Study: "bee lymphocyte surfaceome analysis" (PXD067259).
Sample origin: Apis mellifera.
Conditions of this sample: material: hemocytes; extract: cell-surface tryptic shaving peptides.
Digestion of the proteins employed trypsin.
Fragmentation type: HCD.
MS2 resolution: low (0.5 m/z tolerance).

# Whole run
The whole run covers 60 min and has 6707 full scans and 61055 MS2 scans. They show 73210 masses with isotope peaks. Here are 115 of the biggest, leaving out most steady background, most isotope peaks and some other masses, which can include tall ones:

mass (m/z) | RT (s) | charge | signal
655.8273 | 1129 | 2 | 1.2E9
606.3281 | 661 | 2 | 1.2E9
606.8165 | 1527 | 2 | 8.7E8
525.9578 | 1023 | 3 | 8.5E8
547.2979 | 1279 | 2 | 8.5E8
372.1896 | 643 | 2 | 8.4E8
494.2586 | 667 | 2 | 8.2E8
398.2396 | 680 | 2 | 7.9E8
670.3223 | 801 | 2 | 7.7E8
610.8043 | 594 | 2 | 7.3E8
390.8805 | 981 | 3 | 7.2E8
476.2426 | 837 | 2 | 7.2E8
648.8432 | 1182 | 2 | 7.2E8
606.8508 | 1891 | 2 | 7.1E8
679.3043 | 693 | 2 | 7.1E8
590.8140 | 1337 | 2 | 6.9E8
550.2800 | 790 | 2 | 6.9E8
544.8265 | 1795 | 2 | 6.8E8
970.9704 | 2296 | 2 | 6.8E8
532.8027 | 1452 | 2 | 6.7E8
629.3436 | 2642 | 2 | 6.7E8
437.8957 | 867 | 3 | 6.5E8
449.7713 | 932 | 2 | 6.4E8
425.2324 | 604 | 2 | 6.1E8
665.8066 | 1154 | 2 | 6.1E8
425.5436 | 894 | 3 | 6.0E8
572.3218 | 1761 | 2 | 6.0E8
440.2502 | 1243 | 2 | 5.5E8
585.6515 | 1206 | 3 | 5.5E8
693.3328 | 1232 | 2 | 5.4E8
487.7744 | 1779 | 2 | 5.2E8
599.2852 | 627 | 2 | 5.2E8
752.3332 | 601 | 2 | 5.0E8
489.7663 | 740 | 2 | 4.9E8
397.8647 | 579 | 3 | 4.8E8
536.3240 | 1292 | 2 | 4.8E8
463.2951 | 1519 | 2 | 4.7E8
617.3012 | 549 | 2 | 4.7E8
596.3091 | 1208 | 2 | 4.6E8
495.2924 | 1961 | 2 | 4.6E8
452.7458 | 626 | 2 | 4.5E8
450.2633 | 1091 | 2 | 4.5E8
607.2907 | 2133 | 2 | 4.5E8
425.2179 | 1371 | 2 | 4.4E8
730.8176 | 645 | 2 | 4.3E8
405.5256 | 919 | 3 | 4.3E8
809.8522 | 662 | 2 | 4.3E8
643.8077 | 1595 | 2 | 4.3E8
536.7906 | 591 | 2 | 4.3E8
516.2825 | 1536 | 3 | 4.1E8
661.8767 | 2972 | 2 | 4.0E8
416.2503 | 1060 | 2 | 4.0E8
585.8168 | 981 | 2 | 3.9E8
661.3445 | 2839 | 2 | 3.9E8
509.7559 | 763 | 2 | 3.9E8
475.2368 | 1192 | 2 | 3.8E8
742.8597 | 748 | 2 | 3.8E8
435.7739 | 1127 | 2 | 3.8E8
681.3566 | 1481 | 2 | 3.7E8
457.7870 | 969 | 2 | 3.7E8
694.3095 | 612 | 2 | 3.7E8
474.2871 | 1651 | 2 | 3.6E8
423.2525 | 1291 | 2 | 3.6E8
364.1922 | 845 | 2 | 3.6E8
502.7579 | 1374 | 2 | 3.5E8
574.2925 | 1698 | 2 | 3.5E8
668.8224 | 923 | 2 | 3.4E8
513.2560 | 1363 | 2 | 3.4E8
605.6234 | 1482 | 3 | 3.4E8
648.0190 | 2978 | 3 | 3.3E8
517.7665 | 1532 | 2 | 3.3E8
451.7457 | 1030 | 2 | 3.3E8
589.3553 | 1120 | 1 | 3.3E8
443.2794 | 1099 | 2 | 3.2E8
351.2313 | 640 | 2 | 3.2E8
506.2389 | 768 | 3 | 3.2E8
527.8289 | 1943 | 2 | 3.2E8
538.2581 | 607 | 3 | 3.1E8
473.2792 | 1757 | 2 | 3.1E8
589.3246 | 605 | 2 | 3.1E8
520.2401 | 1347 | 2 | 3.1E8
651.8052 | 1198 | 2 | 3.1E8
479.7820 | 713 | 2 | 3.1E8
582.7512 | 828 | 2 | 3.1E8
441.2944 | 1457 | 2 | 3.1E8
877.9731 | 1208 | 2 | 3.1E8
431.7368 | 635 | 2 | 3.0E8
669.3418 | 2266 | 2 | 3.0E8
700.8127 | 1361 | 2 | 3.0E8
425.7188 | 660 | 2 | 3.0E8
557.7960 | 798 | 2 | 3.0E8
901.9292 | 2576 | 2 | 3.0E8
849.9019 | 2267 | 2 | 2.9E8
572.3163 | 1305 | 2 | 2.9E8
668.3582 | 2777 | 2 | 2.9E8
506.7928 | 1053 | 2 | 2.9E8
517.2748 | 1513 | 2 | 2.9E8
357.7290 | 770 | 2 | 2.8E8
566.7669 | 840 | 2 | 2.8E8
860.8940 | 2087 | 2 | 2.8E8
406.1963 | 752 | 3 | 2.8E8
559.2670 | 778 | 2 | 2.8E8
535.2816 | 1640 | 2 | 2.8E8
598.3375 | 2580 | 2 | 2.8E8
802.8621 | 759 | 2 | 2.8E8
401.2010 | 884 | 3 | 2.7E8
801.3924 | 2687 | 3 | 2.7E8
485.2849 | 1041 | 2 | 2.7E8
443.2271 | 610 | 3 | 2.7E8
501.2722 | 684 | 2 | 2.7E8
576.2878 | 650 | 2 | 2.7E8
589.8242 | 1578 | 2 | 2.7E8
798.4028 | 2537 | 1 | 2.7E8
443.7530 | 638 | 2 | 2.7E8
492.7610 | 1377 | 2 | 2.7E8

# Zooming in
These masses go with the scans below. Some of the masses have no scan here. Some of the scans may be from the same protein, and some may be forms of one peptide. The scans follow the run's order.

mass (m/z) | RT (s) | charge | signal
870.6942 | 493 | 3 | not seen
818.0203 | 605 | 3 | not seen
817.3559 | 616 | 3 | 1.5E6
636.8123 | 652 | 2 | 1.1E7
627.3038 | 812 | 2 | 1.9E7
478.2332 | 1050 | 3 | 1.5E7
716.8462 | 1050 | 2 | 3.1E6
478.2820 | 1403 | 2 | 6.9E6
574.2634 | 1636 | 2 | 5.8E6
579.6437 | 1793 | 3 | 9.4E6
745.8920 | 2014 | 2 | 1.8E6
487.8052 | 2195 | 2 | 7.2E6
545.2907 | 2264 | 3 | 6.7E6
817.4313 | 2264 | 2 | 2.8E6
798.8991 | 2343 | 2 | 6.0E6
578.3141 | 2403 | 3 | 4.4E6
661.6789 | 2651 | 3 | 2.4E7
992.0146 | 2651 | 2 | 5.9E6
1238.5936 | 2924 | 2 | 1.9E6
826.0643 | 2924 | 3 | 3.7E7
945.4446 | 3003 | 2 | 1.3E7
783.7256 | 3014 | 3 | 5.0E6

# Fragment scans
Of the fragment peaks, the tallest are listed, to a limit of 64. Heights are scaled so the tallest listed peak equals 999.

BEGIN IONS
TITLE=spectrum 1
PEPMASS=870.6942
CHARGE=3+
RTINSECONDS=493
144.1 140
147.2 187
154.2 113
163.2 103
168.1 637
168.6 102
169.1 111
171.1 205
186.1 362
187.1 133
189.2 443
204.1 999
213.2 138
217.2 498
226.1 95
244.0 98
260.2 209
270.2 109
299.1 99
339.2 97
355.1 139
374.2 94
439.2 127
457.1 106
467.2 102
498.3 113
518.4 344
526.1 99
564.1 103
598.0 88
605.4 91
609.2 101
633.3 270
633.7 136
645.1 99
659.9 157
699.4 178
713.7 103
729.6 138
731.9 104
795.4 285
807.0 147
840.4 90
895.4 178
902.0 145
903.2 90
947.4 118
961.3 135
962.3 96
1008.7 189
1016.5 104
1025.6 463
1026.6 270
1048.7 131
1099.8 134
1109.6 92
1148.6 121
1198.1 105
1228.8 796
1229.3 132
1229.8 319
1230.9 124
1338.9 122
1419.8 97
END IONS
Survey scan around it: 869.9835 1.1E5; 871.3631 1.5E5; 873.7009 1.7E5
Ions assigned: {"147.2": "y1+ +K", "260.2": "y2+ +I", "518.4": "y5+ +GNS", "633.3": "y6+ +N(deam)", "947.4": "y9+ +GQE", "1048.7": "y10+ +T", "731.9": "y13++ +REE", "217.2": "b2+ +SE", "189.2": "a2+"}
Best match: SENDNENESEREETGQEN(deam)GNSIK (90%)
From: Na(+)/H(+) exchange regulatory cofactor NHE-RF1 (413207, A0A7M7LPE4)

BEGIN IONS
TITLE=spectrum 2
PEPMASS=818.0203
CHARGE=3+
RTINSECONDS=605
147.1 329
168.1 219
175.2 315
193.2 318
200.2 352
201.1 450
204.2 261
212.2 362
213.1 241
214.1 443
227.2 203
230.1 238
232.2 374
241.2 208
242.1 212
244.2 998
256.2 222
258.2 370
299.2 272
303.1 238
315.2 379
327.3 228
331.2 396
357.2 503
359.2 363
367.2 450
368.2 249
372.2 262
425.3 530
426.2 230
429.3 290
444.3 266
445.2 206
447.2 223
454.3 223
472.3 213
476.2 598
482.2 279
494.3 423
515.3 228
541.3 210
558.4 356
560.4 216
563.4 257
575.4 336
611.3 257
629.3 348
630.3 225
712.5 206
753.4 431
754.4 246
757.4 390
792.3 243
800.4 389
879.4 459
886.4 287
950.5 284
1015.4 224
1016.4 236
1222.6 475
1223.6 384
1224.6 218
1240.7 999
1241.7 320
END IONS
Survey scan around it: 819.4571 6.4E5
Ions assigned: {"147.1": "y1+ +K", "447.2": "y4+ +TAQ", "792.3": "y7+ +TDE", "879.4": "y8+ +S", "950.5": "y9+ +A", "212.2": "b2+ +NP", "629.3": "b6+", "757.4": "b7+ +Q", "886.4": "b8+ +E", "1015.4": "b9+ +E", "429.3": "y4-H2O+", "482.2": "b5-H2O+", "611.3": "b6-H2O+", "472.3": "a5+"}
Best match: NPNSSEQEELN(deam)GSNASTDETAQK via the M+1 peak (70%); alternatively NPNSSEQEELNGSN(deam)ASTDETAQK via the M+1 peak (15%)
From: Na(+)/H(+) exchange regulatory cofactor NHE-RF1 (413207, A0A7M7LPE4)

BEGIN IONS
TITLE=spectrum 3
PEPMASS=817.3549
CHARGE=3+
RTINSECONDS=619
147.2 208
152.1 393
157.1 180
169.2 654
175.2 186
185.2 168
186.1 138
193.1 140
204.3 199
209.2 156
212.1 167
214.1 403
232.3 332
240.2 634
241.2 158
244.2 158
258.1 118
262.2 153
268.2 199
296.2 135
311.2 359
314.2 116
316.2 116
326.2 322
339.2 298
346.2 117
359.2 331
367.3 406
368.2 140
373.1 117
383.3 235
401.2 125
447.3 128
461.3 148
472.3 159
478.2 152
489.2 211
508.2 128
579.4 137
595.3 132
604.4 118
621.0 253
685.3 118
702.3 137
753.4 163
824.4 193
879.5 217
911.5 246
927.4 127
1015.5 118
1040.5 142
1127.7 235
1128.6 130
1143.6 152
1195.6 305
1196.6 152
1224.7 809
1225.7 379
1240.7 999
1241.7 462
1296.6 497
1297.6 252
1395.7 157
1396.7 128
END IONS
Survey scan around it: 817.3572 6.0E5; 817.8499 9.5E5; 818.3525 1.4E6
Ions assigned: {"147.2": "y1+ +K", "346.2": "y3+ +AQ", "447.3": "y4+ +T", "879.5": "y8+", "911.5": "y17++", "212.1": "b2+ +NP", "326.2": "b3+ +N", "1015.5": "b9+", "258.1": "y2-NH3+", "1143.6": "b22-H2O++", "472.3": "a5+"}
Best match: NPNSSEQEELNGSNASTDETAQK (90%)
From: Na(+)/H(+) exchange regulatory cofactor NHE-RF1 (413207, A0A7M7LPE4)

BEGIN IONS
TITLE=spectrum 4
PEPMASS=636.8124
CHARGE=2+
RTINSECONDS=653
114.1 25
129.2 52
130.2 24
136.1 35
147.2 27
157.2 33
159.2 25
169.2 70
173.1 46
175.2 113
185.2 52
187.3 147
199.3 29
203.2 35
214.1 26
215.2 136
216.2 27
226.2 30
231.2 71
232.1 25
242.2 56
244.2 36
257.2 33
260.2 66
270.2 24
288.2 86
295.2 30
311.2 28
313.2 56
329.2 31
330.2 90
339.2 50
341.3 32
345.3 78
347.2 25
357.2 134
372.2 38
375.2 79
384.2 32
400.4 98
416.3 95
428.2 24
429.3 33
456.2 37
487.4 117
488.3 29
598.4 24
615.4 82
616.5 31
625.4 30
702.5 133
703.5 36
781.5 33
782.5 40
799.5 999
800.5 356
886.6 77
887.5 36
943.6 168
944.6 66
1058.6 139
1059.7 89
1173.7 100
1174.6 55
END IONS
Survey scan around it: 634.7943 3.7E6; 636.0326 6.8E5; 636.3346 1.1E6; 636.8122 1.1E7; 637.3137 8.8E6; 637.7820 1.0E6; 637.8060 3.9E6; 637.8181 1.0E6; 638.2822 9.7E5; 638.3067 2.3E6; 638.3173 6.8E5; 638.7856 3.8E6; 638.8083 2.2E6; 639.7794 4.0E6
Ions assigned: {"175.2": "y1+ +R", "288.2": "y2+ +L", "345.3": "y3+ +G", "416.3": "y4+ +A", "487.4": "y5+ +A", "615.4": "y6+ +Q", "702.5": "y7+ +S", "799.5": "y8+ +P", "400.4": "y8++", "886.6": "y9+ +S", "943.6": "y10+ +G", "1058.6": "y11+ +D", "1173.7": "y12+ +D", "215.2": "b2+ +VD", "330.2": "b3+ +D", "157.2": "y1-H2O+", "270.2": "y2-H2O+", "598.4": "y6-NH3+", "781.5": "y8-H2O+", "782.5": "y8-NH3+", "456.2": "b5-H2O+", "187.3": "a2+", "488.3": "y5+ 13C", "616.5": "y6+ 13C", "703.5": "y7+ 13C", "800.5": "y8+ 13C", "887.5": "y9+ 13C", "944.6": "y10+ 13C", "1059.7": "y11+ 13C", "1174.6": "y12+ 13C"}
Best match: VDDGSPSQAAGLR (99%)
From: Na(+)/H(+) exchange regulatory cofactor NHE-RF1 (413207, A0A7M7LPE4)

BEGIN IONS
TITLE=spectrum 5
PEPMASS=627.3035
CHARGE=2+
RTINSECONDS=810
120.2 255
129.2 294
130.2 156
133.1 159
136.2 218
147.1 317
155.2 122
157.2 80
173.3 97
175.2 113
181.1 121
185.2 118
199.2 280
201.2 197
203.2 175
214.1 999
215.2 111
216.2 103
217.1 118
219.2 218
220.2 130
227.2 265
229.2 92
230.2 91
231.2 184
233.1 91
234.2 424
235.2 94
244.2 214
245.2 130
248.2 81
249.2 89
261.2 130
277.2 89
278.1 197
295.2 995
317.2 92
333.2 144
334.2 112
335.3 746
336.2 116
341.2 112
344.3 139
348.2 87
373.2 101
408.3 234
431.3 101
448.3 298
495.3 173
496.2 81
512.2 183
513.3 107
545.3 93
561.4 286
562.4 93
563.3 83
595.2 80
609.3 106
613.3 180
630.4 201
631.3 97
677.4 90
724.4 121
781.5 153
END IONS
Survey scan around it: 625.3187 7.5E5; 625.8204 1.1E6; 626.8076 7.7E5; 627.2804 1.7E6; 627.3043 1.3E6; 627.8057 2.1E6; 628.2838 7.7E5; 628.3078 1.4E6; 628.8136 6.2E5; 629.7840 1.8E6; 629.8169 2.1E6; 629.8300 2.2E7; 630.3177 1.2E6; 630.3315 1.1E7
Ions assigned: {"147.1": "y1+ +K", "234.2": "y2+ +S", "335.3": "y3+ +T", "448.3": "y4+ +I", "561.4": "y5+ +L", "724.4": "y6+ +Y", "781.5": "y7+ +G", "317.2": "y3-H2O+", "431.3": "y4-NH3+", "227.2": "b2-H2O+", "341.2": "b3-H2O+", "512.2": "b5-H2O+", "217.1": "a2+", "136.2": "immonium Y", "562.4": "y5+ 13C"}
Best match: EDNNGYLITSK (99%)
From: Uncharacterized protein LOC100576765 (LOC100576765, A0A7M7L384)

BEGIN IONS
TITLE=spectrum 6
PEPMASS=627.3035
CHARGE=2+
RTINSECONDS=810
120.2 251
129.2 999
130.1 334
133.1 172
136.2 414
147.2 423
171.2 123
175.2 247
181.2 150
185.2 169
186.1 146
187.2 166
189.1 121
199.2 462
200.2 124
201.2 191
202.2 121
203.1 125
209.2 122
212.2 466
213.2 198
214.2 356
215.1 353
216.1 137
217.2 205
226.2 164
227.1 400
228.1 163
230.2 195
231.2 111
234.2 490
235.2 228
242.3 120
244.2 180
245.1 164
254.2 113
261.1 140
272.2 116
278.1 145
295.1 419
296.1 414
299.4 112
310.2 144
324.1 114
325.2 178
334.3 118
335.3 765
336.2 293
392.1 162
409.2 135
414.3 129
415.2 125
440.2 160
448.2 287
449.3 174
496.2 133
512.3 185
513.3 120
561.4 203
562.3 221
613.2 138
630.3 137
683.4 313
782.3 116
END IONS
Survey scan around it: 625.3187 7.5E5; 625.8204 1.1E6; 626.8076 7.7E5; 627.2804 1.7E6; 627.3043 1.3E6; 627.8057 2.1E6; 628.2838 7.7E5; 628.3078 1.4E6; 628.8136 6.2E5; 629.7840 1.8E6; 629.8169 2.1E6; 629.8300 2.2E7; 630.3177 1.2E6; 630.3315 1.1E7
Same precursor as scan 5 and at about the same time. Recurring here: that scan's y1+, y2+, y3+ and y5+.
Ions assigned: {"147.2": "y1+ +K", "234.2": "y2+ +S", "335.3": "y3+ +T", "561.4": "y5+ +LI", "245.1": "b2+ +ED", "129.2": "y1-H2O+", "227.1": "b2-H2O+", "512.3": "b5-H2O+", "217.2": "a2+ or y2-NH3+", "448.2": "y4+ or y8++", "136.2": "immonium Y"}
Best match: EDNNGYLITSK (99%)
From: Uncharacterized protein LOC100576765 (LOC100576765, A0A7M7L384)

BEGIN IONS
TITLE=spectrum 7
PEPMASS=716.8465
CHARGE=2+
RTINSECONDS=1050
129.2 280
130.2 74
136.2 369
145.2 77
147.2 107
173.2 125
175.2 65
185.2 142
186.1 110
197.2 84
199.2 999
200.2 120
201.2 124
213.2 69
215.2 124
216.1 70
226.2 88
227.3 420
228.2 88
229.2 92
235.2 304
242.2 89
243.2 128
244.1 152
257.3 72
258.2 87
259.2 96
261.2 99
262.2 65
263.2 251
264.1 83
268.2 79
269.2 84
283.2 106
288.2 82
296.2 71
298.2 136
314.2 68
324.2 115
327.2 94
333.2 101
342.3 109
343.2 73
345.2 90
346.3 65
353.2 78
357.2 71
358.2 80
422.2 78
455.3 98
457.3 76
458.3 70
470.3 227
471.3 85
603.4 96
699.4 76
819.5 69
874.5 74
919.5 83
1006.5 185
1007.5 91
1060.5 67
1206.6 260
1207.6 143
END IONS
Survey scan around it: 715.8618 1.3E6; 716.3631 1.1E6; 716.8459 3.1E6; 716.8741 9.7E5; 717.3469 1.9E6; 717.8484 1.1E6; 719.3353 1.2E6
Ions assigned: {"147.2": "y1+ +K", "333.2": "y2+ +W", "470.3": "y3+ +H", "919.5": "y7+", "1006.5": "y8+ +S", "1206.6": "y10+ +AE", "227.3": "b2+ +II", "298.2": "b3+ +A", "129.2": "y1-H2O+", "199.2": "a2+", "136.2": "immonium Y", "471.3": "y3+ 13C", "1007.5": "y8+ 13C", "1207.6": "y10+ 13C"}
Best match: IIAESGNYDHWK (99%)
From: Uncharacterized protein LOC100576765 (LOC100576765, A0A7M7L384)

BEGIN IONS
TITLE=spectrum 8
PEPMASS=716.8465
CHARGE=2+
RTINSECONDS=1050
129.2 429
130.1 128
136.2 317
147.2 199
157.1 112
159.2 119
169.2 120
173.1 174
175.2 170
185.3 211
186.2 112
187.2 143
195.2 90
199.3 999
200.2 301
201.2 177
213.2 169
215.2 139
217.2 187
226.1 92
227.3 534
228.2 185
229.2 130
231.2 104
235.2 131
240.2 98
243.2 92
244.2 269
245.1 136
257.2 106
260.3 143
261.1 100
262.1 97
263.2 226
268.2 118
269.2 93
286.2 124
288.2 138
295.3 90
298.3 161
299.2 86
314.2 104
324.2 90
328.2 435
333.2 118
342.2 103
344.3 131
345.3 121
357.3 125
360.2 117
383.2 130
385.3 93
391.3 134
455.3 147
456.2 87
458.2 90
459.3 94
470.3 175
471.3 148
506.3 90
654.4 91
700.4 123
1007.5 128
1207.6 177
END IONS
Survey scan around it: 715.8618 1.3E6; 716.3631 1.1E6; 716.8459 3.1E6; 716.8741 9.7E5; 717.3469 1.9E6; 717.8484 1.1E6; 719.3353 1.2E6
The same precursor as scan 7 and at about the same time. The peaks in common include that scan's b2+, b3+, y1+, y2+ and y3+.
Ions assigned: {"147.2": "y1+ +K", "333.2": "y2+ +W", "470.3": "y3+ +H", "227.3": "b2+ +II", "298.3": "b3+ +A", "129.2": "y1-H2O+", "199.3": "a2+", "136.2": "immonium Y", "159.2": "immonium W"}
Best match: IIAESGNYDHWK (55%); alternatively IVENSEKDQENK (25%)
From: Uncharacterized protein LOC100576765 (LOC100576765, A0A7M7L384), if the peptide is right

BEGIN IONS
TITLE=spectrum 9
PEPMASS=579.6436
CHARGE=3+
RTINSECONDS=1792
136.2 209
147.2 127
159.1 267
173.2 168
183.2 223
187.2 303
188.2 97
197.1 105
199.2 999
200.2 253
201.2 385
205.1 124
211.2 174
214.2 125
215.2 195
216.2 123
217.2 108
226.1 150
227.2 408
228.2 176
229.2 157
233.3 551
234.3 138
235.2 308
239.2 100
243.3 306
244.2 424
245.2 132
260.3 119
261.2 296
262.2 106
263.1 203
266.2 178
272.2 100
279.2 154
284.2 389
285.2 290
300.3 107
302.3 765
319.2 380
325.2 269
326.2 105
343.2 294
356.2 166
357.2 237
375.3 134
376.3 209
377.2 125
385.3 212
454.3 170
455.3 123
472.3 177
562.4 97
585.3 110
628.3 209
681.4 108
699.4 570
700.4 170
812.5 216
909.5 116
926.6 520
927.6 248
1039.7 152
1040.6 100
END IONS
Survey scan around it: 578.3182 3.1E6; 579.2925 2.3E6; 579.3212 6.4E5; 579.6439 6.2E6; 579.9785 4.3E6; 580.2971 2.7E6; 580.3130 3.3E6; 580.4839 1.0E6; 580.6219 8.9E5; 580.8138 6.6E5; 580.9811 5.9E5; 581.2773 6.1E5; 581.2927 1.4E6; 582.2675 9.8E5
Ions assigned: {"147.2": "y1+ +K", "284.2": "y2+ +H", "385.3": "y3+ +T", "628.3": "y5+ +NE", "699.4": "y6+ +A", "926.6": "y8+ +NI", "1039.7": "y9+ +I", "227.2": "b2+ +II", "356.2": "b3+ +E", "266.2": "y2-H2O+", "909.5": "y8-NH3+", "199.2": "a2+", "681.4": "y6-H2O+ or b6-NH3+", "812.5": "y7+ or y14++", "700.4": "y6+ 13C", "927.6": "y8+ 13C", "1040.6": "y9+ 13C"}
Best match: IIEVNEINIANETHK (99%)
From: Na(+)/H(+) exchange regulatory cofactor NHE-RF1 (413207, A0A7M7LPE4)

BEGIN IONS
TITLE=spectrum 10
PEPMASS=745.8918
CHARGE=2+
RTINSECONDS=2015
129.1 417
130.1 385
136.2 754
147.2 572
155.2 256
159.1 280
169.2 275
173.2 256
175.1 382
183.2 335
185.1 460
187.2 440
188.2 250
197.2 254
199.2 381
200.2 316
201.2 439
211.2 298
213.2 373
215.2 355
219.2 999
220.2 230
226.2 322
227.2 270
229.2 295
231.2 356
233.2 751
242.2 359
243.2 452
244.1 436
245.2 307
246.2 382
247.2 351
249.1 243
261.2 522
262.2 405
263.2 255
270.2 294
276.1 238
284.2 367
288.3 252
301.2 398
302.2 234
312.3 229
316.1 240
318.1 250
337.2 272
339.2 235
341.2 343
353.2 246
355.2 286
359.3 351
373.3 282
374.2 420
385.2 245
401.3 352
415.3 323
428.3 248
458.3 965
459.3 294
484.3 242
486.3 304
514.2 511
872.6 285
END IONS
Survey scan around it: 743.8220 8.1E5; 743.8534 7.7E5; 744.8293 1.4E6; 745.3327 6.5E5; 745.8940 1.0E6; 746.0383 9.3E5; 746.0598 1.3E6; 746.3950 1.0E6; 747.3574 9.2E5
Ions assigned: {"147.2": "y1+ +K", "246.2": "y2+ +V", "359.3": "y3+ +I", "458.3": "y4+ +V", "872.6": "y8+", "261.2": "b2+ +ME", "318.1": "b3+ +G", "129.1": "y1-H2O+", "229.2": "y2-NH3+", "341.2": "y3-H2O+", "243.2": "b2-H2O+", "401.3": "b4-H2O+", "233.2": "a2+", "459.3": "y4+ 13C"}
Best match: MEGTTVLGEDVIVK (99%)
From: mannose-1-phosphate guanylyltransferase (LOC409329, A0A7M7R5B7)

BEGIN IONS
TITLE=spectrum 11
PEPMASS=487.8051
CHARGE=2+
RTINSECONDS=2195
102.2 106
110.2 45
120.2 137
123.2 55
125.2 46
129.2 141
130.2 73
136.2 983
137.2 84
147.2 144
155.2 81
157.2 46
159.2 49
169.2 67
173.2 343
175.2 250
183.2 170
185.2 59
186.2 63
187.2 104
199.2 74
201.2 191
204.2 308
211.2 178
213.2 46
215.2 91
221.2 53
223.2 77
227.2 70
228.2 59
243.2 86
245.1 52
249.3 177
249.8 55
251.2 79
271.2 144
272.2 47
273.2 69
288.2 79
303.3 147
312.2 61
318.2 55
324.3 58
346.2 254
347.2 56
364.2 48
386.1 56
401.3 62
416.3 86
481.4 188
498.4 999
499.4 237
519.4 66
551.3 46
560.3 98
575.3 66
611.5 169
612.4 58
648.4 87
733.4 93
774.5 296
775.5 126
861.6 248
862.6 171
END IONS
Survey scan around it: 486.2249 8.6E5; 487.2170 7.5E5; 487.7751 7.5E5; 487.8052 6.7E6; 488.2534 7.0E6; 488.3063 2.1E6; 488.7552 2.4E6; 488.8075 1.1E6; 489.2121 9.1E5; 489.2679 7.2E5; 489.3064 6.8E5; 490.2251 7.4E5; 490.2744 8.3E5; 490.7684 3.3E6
Ions assigned: {"175.2": "y1+ +R", "288.2": "y2+ +I", "401.3": "y3+ +I", "498.4": "y4+ +P", "249.8": "y4++", "611.5": "y5+ +I", "774.5": "y6+ +Y", "861.6": "y7+ +S", "201.2": "b2+ +LS", "364.2": "b3+ +Y", "157.2": "y1-H2O+", "271.2": "y2-NH3+", "481.4": "y4-NH3+", "183.2": "b2-H2O+", "346.2": "b3-H2O+", "173.2": "a2+", "136.2": "immonium Y", "499.4": "y4+ 13C", "612.4": "y5+ 13C", "775.5": "y6+ 13C", "862.6": "y7+ 13C"}
Best match: LSYIPIIR (99%)
From: Uncharacterized protein LOC100576765 (LOC100576765, A0A7M7L384)

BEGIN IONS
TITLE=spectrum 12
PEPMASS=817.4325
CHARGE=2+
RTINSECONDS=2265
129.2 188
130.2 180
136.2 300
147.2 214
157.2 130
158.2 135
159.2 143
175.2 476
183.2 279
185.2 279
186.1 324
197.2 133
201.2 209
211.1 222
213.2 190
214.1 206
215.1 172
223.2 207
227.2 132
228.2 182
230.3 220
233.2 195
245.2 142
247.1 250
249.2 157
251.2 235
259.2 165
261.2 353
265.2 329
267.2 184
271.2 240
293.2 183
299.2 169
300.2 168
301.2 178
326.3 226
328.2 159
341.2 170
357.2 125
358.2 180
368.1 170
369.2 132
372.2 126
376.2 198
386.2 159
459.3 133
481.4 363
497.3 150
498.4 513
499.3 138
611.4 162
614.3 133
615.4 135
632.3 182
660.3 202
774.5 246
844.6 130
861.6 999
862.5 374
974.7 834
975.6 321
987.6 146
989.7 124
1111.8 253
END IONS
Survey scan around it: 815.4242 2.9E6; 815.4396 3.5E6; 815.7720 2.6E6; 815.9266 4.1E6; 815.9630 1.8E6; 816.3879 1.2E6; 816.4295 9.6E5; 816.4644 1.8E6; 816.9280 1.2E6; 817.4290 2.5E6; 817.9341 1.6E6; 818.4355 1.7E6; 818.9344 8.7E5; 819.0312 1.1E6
Relative to scan 11, the neutral mass is about 659.25 Da heavier. Recurring here: scan 11's y1+, y4+, y5+, y6+ and y7+.
Ions assigned: {"175.2": "y1+ +R", "498.4": "y4+ +PII", "611.4": "y5+ +I", "774.5": "y6+ +Y", "861.6": "y7+ +S", "974.7": "y8+ +L", "1111.8": "y9+ +H", "293.2": "b2+ +EY", "660.3": "b5+ +TEH", "157.2": "y1-H2O+", "158.2": "y1-NH3+", "271.2": "y2-NH3+", "481.4": "y4-NH3+", "844.6": "y7-NH3+", "376.2": "b3-H2O+", "265.2": "a2+", "632.3": "a5+", "136.2": "immonium Y", "499.3": "y4+ 13C", "862.5": "y7+ 13C", "975.6": "y8+ 13C"}
Best match: EYTEHLSYIPIIR (99%)
From: Uncharacterized protein LOC100576765 (LOC100576765, A0A7M7L384)

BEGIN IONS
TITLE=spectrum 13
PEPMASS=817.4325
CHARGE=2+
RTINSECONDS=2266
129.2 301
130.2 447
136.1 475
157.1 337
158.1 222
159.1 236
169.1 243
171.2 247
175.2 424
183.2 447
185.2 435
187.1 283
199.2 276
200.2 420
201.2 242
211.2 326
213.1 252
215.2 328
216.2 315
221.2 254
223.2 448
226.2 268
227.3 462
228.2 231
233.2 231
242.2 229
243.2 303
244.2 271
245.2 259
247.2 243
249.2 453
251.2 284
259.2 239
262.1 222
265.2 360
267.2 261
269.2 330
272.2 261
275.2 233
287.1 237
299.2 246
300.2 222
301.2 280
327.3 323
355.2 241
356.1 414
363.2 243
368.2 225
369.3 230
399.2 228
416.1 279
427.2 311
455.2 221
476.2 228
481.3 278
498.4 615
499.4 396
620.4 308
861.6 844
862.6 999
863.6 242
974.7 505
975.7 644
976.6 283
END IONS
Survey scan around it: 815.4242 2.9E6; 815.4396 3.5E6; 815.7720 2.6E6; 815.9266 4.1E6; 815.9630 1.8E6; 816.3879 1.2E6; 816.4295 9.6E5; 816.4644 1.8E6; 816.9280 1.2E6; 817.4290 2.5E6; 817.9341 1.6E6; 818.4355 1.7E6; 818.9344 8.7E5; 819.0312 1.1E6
The same precursor as scan 12 and at about the same time. Shared peaks include scan 12's y1+, y4+, y7+ and y8+.
Ions assigned: {"175.2": "y1+ +R", "498.4": "y4+ +PII", "861.6": "y7+ +SYI", "974.7": "y8+ +L", "157.1": "y1-H2O+", "481.3": "y4-NH3+", "275.2": "b2-H2O+", "265.2": "a2+", "136.1": "immonium Y"}
Best match: EYTEHLSYIPIIR (75%)
From: Uncharacterized protein LOC100576765 (LOC100576765, A0A7M7L384), if the peptide is right

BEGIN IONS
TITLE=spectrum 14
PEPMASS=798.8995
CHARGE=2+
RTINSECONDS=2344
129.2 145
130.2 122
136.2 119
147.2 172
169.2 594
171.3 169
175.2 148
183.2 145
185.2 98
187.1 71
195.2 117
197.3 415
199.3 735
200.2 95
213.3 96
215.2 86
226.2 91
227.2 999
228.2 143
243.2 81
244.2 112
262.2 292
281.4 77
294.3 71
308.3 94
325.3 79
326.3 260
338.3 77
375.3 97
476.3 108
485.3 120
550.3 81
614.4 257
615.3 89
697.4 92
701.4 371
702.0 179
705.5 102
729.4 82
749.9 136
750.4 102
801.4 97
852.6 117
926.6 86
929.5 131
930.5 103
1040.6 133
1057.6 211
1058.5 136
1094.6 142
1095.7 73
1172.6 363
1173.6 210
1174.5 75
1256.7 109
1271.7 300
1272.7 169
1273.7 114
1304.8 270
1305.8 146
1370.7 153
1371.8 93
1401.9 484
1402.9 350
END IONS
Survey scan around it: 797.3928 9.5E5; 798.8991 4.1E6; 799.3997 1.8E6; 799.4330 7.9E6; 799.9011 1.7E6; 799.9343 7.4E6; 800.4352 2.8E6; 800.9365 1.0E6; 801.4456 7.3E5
Ions assigned: {"175.2": "y1+ +R", "485.3": "y3+ +YF", "614.4": "y4+ +E", "729.4": "y5+ +D", "929.5": "y7+ +EA", "1057.6": "y8+ +Q", "1172.6": "y9+ +D", "1271.7": "y10+ +V", "1370.7": "y11+ +V", "227.2": "b2+ +LL", "326.3": "b3+ +V", "1040.6": "y8-NH3+", "308.3": "b3-H2O+", "1094.6": "b10-H2O+", "199.3": "a2+", "136.2": "immonium Y", "615.3": "y4+ 13C", "1058.5": "y8+ 13C", "1173.6": "y9+ 13C", "1272.7": "y10+ 13C", "1371.8": "y11+ 13C"}
Best match: LLVVDQEADEYFR (99%)
From: Na(+)/H(+) exchange regulatory cofactor NHE-RF1 (413207, A0A7M7LPE4)

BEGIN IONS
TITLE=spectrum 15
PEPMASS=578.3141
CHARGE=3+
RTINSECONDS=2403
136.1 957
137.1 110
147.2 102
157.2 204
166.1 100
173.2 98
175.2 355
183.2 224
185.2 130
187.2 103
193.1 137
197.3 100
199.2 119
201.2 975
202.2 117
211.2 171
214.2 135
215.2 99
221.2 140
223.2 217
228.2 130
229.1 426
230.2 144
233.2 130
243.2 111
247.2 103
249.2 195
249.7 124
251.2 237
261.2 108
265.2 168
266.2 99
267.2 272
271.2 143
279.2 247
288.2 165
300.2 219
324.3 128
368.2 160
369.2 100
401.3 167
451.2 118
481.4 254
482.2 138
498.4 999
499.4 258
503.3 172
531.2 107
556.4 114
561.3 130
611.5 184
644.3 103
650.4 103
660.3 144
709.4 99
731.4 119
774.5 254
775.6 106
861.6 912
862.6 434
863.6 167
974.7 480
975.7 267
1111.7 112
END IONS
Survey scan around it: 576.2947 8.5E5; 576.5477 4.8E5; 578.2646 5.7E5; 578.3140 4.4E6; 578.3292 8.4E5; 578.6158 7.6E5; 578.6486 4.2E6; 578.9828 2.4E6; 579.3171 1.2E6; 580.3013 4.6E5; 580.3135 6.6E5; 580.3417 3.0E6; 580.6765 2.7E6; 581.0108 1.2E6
Relative to scan 12, the neutral mass is about 99.07 Da heavier. Shared peaks include that scan's y1+, y4+, y5+, y6+, y7+, y8+ and y9+.
Ions assigned: {"175.2": "y1+ +R", "288.2": "y2+ +I", "401.3": "y3+ +I", "498.4": "y4+ +P", "249.7": "y4++", "611.5": "y5+ +I", "774.5": "y6+ +Y", "861.6": "y7+ +S", "974.7": "y8+ +L", "1111.7": "y9+ +H", "556.4": "y9++", "229.1": "b2+ +VE", "271.2": "y2-NH3+", "481.4": "y4-NH3+", "731.4": "a6+", "201.2": "a2+ or y3++", "136.1": "immonium Y", "499.4": "y4+ 13C", "775.6": "y6+ 13C", "862.6": "y7+ 13C", "975.7": "y8+ 13C"}
Best match: VEYTEHLSYIPIIR (99%)
From: Uncharacterized protein LOC100576765 (LOC100576765, A0A7M7L384)

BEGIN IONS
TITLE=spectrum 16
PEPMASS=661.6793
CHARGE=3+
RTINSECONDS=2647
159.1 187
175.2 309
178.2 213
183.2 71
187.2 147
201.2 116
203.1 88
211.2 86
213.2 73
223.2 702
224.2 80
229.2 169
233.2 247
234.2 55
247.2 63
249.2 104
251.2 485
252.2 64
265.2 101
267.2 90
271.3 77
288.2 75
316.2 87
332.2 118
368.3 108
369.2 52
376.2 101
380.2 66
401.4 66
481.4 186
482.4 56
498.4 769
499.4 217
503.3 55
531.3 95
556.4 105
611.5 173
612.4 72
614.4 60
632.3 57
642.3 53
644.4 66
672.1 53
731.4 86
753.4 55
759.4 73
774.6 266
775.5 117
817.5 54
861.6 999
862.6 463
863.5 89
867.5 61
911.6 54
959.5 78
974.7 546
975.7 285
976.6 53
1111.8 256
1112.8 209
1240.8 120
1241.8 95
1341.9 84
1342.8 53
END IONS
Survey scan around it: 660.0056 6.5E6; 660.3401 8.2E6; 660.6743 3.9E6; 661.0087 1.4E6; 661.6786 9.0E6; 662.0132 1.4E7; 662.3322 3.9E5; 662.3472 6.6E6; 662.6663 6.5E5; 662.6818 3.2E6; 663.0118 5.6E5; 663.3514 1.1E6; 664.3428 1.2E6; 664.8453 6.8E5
Compared with scan 15, the neutral mass is about 250.10 Da heavier. Shared peaks include that scan's y3+, y4+, y5+, y6+, y7+, y8+, y9+ and y9++.
Ions assigned: {"175.2": "y1+ +R", "288.2": "y2+ +I", "401.4": "y3+ +I", "201.2": "y3++", "498.4": "y4+ +P", "611.5": "y5+ +I", "774.6": "y6+ +Y", "861.6": "y7+ +S", "974.7": "y8+ +L", "1111.8": "y9+ +H", "556.4": "y9++", "1240.8": "y10+ +E", "1341.9": "y11+ +T", "817.5": "y13++ +EY", "251.2": "b2+ +YS", "642.3": "b5+ +VEY", "271.3": "y2-NH3+", "481.4": "y4-NH3+", "233.2": "b2-H2O+", "332.2": "b3-H2O+", "223.2": "a2+", "614.4": "a5+", "482.4": "y4-NH3+ 13C", "499.4": "y4+ 13C", "612.4": "y5+ 13C", "775.5": "y6+ 13C", "862.6": "y7+ 13C", "975.7": "y8+ 13C", "1112.8": "y9+ 13C", "1241.8": "y10+ 13C", "1342.8": "y11+ 13C"}
Best match: YSVEYTEHLSYIPIIR (99%)
From: Uncharacterized protein LOC100576765 (LOC100576765, A0A7M7L384)

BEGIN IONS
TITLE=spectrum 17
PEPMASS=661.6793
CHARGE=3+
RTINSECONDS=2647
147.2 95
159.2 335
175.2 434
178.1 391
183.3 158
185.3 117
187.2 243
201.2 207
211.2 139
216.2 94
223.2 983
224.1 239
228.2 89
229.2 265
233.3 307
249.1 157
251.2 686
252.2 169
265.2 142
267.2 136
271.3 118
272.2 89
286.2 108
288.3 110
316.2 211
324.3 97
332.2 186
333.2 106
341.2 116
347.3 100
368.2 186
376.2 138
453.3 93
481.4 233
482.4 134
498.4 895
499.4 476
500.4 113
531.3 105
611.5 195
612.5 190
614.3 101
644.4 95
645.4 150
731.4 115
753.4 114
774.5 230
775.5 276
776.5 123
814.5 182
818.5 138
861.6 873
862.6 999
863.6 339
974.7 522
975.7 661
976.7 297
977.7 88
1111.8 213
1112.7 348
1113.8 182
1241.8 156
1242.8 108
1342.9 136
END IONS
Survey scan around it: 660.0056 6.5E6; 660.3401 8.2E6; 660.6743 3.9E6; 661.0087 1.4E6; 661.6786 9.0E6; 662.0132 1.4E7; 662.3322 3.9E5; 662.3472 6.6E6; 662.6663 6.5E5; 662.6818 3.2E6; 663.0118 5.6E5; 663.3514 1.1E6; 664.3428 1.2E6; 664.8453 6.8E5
The same precursor as scan 16 and at about the same time. The peaks in common include scan 16's y2+, y3++, y4+, y5+, y6+, y7+, y8+ and y9+.
Ions assigned: {"175.2": "y1+ +R", "288.3": "y2+ +I", "201.2": "y3++ +I", "498.4": "y4+ +P", "611.5": "y5+ +I", "774.5": "y6+ +Y", "861.6": "y7+ +S", "974.7": "y8+ +L", "1111.8": "y9+ +H", "251.2": "b2+ +YS", "271.3": "y2-NH3+", "481.4": "y4-NH3+", "233.3": "b2-H2O+", "332.2": "b3-H2O+", "223.2": "a2+", "614.3": "a5+"}
Best match: YSVEYTEHLSYIPIIR (99%)
From: Uncharacterized protein LOC100576765 (LOC100576765, A0A7M7L384)

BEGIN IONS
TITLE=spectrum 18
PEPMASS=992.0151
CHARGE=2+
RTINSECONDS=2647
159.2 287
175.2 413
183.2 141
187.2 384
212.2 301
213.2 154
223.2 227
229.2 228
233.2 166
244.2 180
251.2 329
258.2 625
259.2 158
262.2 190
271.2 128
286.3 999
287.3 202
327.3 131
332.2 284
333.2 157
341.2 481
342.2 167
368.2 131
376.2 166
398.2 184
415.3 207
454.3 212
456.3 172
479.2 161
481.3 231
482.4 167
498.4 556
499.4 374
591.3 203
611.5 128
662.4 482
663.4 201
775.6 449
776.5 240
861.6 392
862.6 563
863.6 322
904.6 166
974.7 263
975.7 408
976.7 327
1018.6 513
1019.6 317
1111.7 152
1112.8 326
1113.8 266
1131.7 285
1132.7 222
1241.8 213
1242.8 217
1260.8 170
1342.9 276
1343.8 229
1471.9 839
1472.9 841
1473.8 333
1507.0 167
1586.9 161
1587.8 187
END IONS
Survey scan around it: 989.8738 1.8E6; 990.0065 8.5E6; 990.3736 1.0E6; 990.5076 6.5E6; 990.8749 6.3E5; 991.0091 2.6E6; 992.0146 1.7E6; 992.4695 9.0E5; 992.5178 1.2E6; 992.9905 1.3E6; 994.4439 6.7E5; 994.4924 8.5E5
The same neutral mass as scan 16, in a different charge state and at about the same time. Shared peaks include that scan's b2+, y1+, y4+, y5+, y7+, y8+ and y9+.
Ions assigned: {"175.2": "y1+ +R", "498.4": "y4+ +PII", "611.5": "y5+ +I", "861.6": "y7+ +SY", "974.7": "y8+ +L", "1111.7": "y9+ +H", "251.2": "b2+ +YS", "479.2": "b4+ +VE", "271.2": "y2-NH3+", "481.3": "y4-NH3+", "233.2": "b2-H2O+", "332.2": "b3-H2O+", "223.2": "a2+"}
Best match: YSVEYTEHLSYIPIIR (99%)
From: Uncharacterized protein LOC100576765 (LOC100576765, A0A7M7L384)

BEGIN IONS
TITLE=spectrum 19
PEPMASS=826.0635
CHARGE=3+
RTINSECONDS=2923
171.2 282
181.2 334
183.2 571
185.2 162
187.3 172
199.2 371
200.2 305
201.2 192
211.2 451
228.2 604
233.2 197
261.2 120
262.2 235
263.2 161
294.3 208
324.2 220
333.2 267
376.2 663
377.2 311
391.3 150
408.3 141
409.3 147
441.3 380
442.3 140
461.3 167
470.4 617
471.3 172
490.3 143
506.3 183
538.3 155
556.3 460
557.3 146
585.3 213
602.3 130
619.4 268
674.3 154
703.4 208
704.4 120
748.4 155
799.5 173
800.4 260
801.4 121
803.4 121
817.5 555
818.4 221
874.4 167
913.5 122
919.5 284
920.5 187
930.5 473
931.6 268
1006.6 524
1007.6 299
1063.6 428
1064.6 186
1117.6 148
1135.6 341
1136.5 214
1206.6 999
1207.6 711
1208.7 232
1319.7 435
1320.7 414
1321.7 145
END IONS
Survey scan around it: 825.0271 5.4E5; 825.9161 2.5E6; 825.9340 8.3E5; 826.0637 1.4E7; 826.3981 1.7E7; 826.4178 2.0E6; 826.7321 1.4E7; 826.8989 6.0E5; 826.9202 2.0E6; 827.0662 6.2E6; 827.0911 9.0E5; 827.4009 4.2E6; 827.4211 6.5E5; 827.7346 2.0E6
Relative to scan 7, the neutral mass is about 1043.49 Da heavier. Shared peaks include scan 7's y2+, y3+, y7+, y8+ and y10+.
Ions assigned: {"333.2": "y2+ +WK", "470.4": "y3+ +H", "585.3": "y4+ +D", "748.4": "y5+ +Y", "919.5": "y7+ +GN", "1006.6": "y8+ +S", "1135.6": "y9+ +E", "1206.6": "y10+ +A", "1319.7": "y11+ +I", "228.2": "b2+ +LN", "930.5": "b8+", "1117.6": "y9-H2O+", "211.2": "b2-NH3+", "408.3": "b4-H2O+", "409.3": "b4-NH3+", "913.5": "b8-NH3+", "1063.6": "b19-H2O++", "471.3": "y3+ 13C", "920.5": "y7+ 13C", "931.6": "b8+ 13C", "1007.6": "y8+ 13C", "1136.5": "y9+ 13C", "1207.6": "y10+ 13C", "1320.7": "y11+ 13C"}
Best match: LNPTIEDFNIIAESGNYDHWK (99%)
From: Uncharacterized protein LOC100576765 (LOC100576765, A0A7M7L384)

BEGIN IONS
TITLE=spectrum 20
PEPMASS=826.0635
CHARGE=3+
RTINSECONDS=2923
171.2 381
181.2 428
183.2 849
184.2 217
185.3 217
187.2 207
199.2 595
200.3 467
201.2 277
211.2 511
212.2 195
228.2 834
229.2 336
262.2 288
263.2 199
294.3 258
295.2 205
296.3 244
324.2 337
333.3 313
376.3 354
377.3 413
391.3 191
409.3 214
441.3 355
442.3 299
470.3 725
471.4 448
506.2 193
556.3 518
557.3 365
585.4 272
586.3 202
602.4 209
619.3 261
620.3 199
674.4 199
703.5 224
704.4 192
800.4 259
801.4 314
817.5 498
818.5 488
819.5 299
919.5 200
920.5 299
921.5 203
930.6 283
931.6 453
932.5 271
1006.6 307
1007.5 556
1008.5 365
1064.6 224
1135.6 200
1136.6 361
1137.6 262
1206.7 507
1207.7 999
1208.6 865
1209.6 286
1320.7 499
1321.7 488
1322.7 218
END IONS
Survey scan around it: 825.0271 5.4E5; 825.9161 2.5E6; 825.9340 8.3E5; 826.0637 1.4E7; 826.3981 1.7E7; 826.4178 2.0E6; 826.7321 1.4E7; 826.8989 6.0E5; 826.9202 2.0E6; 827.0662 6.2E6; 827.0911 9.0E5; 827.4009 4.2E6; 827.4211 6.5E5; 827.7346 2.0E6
Same precursor as scan 19 and at about the same time. The peaks in common include scan 19's b8+, y2+, y3+, y4+, y7+, y8+, y9+ and y10+.
Ions assigned: {"333.3": "y2+ +WK", "470.3": "y3+ +H", "585.4": "y4+ +D", "919.5": "y7+ +GNY", "1006.6": "y8+ +S", "1135.6": "y9+ +E", "1206.7": "y10+ +A", "228.2": "b2+ +LN", "930.6": "b8+", "409.3": "b4-NH3+"}
Best match: LNPTIEDFNIIAESGNYDHWK (90%)
From: Uncharacterized protein LOC100576765 (LOC100576765, A0A7M7L384)

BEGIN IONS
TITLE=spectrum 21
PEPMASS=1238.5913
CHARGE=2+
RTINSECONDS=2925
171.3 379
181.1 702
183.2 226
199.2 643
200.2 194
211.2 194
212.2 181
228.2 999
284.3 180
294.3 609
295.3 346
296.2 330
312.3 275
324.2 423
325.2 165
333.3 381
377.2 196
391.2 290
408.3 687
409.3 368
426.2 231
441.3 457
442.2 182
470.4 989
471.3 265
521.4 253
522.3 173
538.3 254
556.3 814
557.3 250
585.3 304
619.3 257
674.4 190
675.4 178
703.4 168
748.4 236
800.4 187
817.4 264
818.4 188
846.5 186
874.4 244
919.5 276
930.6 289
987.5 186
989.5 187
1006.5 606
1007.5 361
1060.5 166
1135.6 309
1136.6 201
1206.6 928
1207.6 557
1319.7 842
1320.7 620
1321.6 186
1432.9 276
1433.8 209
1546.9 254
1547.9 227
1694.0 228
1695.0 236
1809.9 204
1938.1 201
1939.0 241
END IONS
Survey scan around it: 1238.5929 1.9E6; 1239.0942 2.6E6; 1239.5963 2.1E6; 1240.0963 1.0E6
The same neutral mass as scan 19, in a different charge state and at about the same time. Shared peaks include scan 19's y3+, y4+, y5+, y7+, y8+, y9+, y10+ and y11+.
Ions assigned: {"333.3": "y2+ +WK", "470.4": "y3+ +H", "585.3": "y4+ +D", "748.4": "y5+ +Y", "919.5": "y7+ +GN", "1006.5": "y8+ +S", "1135.6": "y9+ +E", "1206.6": "y10+ +A", "1319.7": "y11+ +I", "1432.9": "y12+ +I", "1546.9": "y13+ +N", "1694.0": "y14+ +F", "1938.1": "y16+ +ED", "228.2": "b2+ +LN", "325.2": "b3+ +P", "426.2": "b4+ +T", "930.6": "b8+", "989.5": "y8-NH3+", "211.2": "b2-NH3+", "408.3": "b4-H2O+", "521.4": "b5-H2O+", "471.3": "y3+ 13C", "1007.5": "y8+ 13C", "1136.6": "y9+ 13C", "1207.6": "y10+ 13C", "1320.7": "y11+ 13C", "1433.8": "y12+ 13C", "1547.9": "y13+ 13C", "1695.0": "y14+ 13C", "1939.0": "y16+ 13C"}
Best match: LNPTIEDFNIIAESGNYDHWK (99%)
From: Uncharacterized protein LOC100576765 (LOC100576765, A0A7M7L384)

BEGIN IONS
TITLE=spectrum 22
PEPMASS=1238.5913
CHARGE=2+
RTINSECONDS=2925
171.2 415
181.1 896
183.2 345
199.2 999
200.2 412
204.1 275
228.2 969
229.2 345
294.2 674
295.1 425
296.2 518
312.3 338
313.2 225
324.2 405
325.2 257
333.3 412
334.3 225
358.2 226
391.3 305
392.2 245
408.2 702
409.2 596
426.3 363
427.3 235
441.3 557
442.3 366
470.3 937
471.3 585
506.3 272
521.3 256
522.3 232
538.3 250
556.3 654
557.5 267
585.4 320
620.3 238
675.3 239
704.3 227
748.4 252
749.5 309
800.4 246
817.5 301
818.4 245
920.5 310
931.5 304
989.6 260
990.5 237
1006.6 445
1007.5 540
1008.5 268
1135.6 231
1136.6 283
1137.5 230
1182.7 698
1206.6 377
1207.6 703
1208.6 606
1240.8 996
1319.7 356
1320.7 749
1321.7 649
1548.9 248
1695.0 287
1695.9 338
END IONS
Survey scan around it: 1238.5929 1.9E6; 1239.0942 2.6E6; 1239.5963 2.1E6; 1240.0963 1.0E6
Same precursor as scan 21 and at about the same time. Shared peaks include that scan's y2+, y3+, y4+, y5+, y8+, y9+, y10+ and y11+.
Ions assigned: {"333.3": "y2+ +WK", "470.3": "y3+ +H", "585.4": "y4+ +D", "748.4": "y5+ +Y", "1006.6": "y8+ +SGN", "1135.6": "y9+ +E", "1206.6": "y10+ +A", "1319.7": "y11+ +I", "228.2": "b2+ +LN", "325.2": "b3+ +P", "426.3": "b4+ +T", "989.6": "y8-NH3+", "408.2": "b4-H2O+", "521.3": "b5-H2O+"}
Best match: LNPTIEDFNIIAESGNYDHWK (99%)
From: Uncharacterized protein LOC100576765 (LOC100576765, A0A7M7L384)

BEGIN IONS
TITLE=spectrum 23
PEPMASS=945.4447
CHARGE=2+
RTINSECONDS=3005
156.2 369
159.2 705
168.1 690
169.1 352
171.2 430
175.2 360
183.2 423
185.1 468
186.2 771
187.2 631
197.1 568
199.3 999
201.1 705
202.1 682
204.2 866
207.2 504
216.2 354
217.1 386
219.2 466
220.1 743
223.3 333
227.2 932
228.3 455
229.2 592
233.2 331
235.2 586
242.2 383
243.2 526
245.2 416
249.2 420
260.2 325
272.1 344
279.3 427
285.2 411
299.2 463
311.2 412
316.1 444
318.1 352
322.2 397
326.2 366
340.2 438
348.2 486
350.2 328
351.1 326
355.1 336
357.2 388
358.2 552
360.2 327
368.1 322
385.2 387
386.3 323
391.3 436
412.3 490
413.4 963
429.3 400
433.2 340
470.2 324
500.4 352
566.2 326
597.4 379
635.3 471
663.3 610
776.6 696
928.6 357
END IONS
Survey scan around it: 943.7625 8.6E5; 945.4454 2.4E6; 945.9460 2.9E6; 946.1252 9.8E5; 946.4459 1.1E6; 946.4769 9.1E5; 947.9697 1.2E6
Ions assigned: {"220.1": "y2+ +SN", "316.1": "b3+ +NSN", "663.3": "b6+ +PIH", "185.1": "b2-NH3+", "299.2": "b3-NH3+", "159.2": "immonium W"}
Best match: NSNPIHIWEFVADFSN (65%)
From: Uncharacterized protein LOC100576765 (LOC100576765, A0A7M7L384), if the peptide is right

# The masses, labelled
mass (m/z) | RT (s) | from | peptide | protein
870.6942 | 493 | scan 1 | SENDNENESEREETGQEN(deam)GNSIK | Na(+)/H(+) exchange regulatory cofactor NHE-RF1 (A0A7M7LPE4)
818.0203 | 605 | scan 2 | NPNSSEQEELN(deam)GSNASTDETAQK via the M+1 peak (uncertain) | Na(+)/H(+) exchange regulatory cofactor NHE-RF1 (A0A7M7LPE4)
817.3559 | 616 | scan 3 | NPNSSEQEELNGSNASTDETAQK | Na(+)/H(+) exchange regulatory cofactor NHE-RF1 (A0A7M7LPE4)
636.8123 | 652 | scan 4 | VDDGSPSQAAGLR | Na(+)/H(+) exchange regulatory cofactor NHE-RF1 (A0A7M7LPE4)
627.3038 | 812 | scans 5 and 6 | EDNNGYLITSK | Uncharacterized protein LOC100576765 (A0A7M7L384)
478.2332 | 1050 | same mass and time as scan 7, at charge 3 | IIAESGNYDHWK | Uncharacterized protein LOC100576765 (A0A7M7L384)
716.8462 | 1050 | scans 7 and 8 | IIAESGNYDHWK | Uncharacterized protein LOC100576765 (A0A7M7L384)
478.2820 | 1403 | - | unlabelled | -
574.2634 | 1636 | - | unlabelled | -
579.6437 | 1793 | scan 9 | IIEVNEINIANETHK | Na(+)/H(+) exchange regulatory cofactor NHE-RF1 (A0A7M7LPE4)
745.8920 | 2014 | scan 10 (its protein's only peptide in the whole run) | MEGTTVLGEDVIVK | mannose-1-phosphate guanylyltransferase (A0A7M7R5B7) (rests on one peptide)
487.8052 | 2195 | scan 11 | LSYIPIIR | Uncharacterized protein LOC100576765 (A0A7M7L384)
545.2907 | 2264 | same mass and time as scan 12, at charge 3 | EYTEHLSYIPIIR | Uncharacterized protein LOC100576765 (A0A7M7L384)
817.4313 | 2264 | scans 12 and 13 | EYTEHLSYIPIIR | Uncharacterized protein LOC100576765 (A0A7M7L384)
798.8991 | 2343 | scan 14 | LLVVDQEADEYFR | Na(+)/H(+) exchange regulatory cofactor NHE-RF1 (A0A7M7LPE4)
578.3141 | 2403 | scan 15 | VEYTEHLSYIPIIR | Uncharacterized protein LOC100576765 (A0A7M7L384)
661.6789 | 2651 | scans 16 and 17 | YSVEYTEHLSYIPIIR | Uncharacterized protein LOC100576765 (A0A7M7L384)
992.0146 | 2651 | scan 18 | YSVEYTEHLSYIPIIR | Uncharacterized protein LOC100576765 (A0A7M7L384)
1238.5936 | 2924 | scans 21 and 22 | LNPTIEDFNIIAESGNYDHWK | Uncharacterized protein LOC100576765 (A0A7M7L384)
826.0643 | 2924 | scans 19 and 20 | LNPTIEDFNIIAESGNYDHWK | Uncharacterized protein LOC100576765 (A0A7M7L384)
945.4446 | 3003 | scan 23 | NSNPIHIWEFVADFSN (uncertain) | Uncharacterized protein LOC100576765 (A0A7M7L384), if the peptide is right
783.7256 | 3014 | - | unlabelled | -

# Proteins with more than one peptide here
- Scans 1, 2, 3, 4, 9 and 14: 5 peptides of Na(+)/H(+) exchange regulatory cofactor NHE-RF1 (413207, A0A7M7LPE4). These scans cover residues 44-56, 61-75, 90-102, 124-146 and 172-194 of its 260 residues.
- Scans 5, 6, 7, 11, 12, 15, 16, 17, 18, 19, 20, 21 and 22: 7 peptides of Uncharacterized protein LOC100576765 (LOC100576765, A0A7M7L384). These scans cover residues 62-98 and 109-119 of its 191 residues. Scans 8, 13 and 23 may belong here too.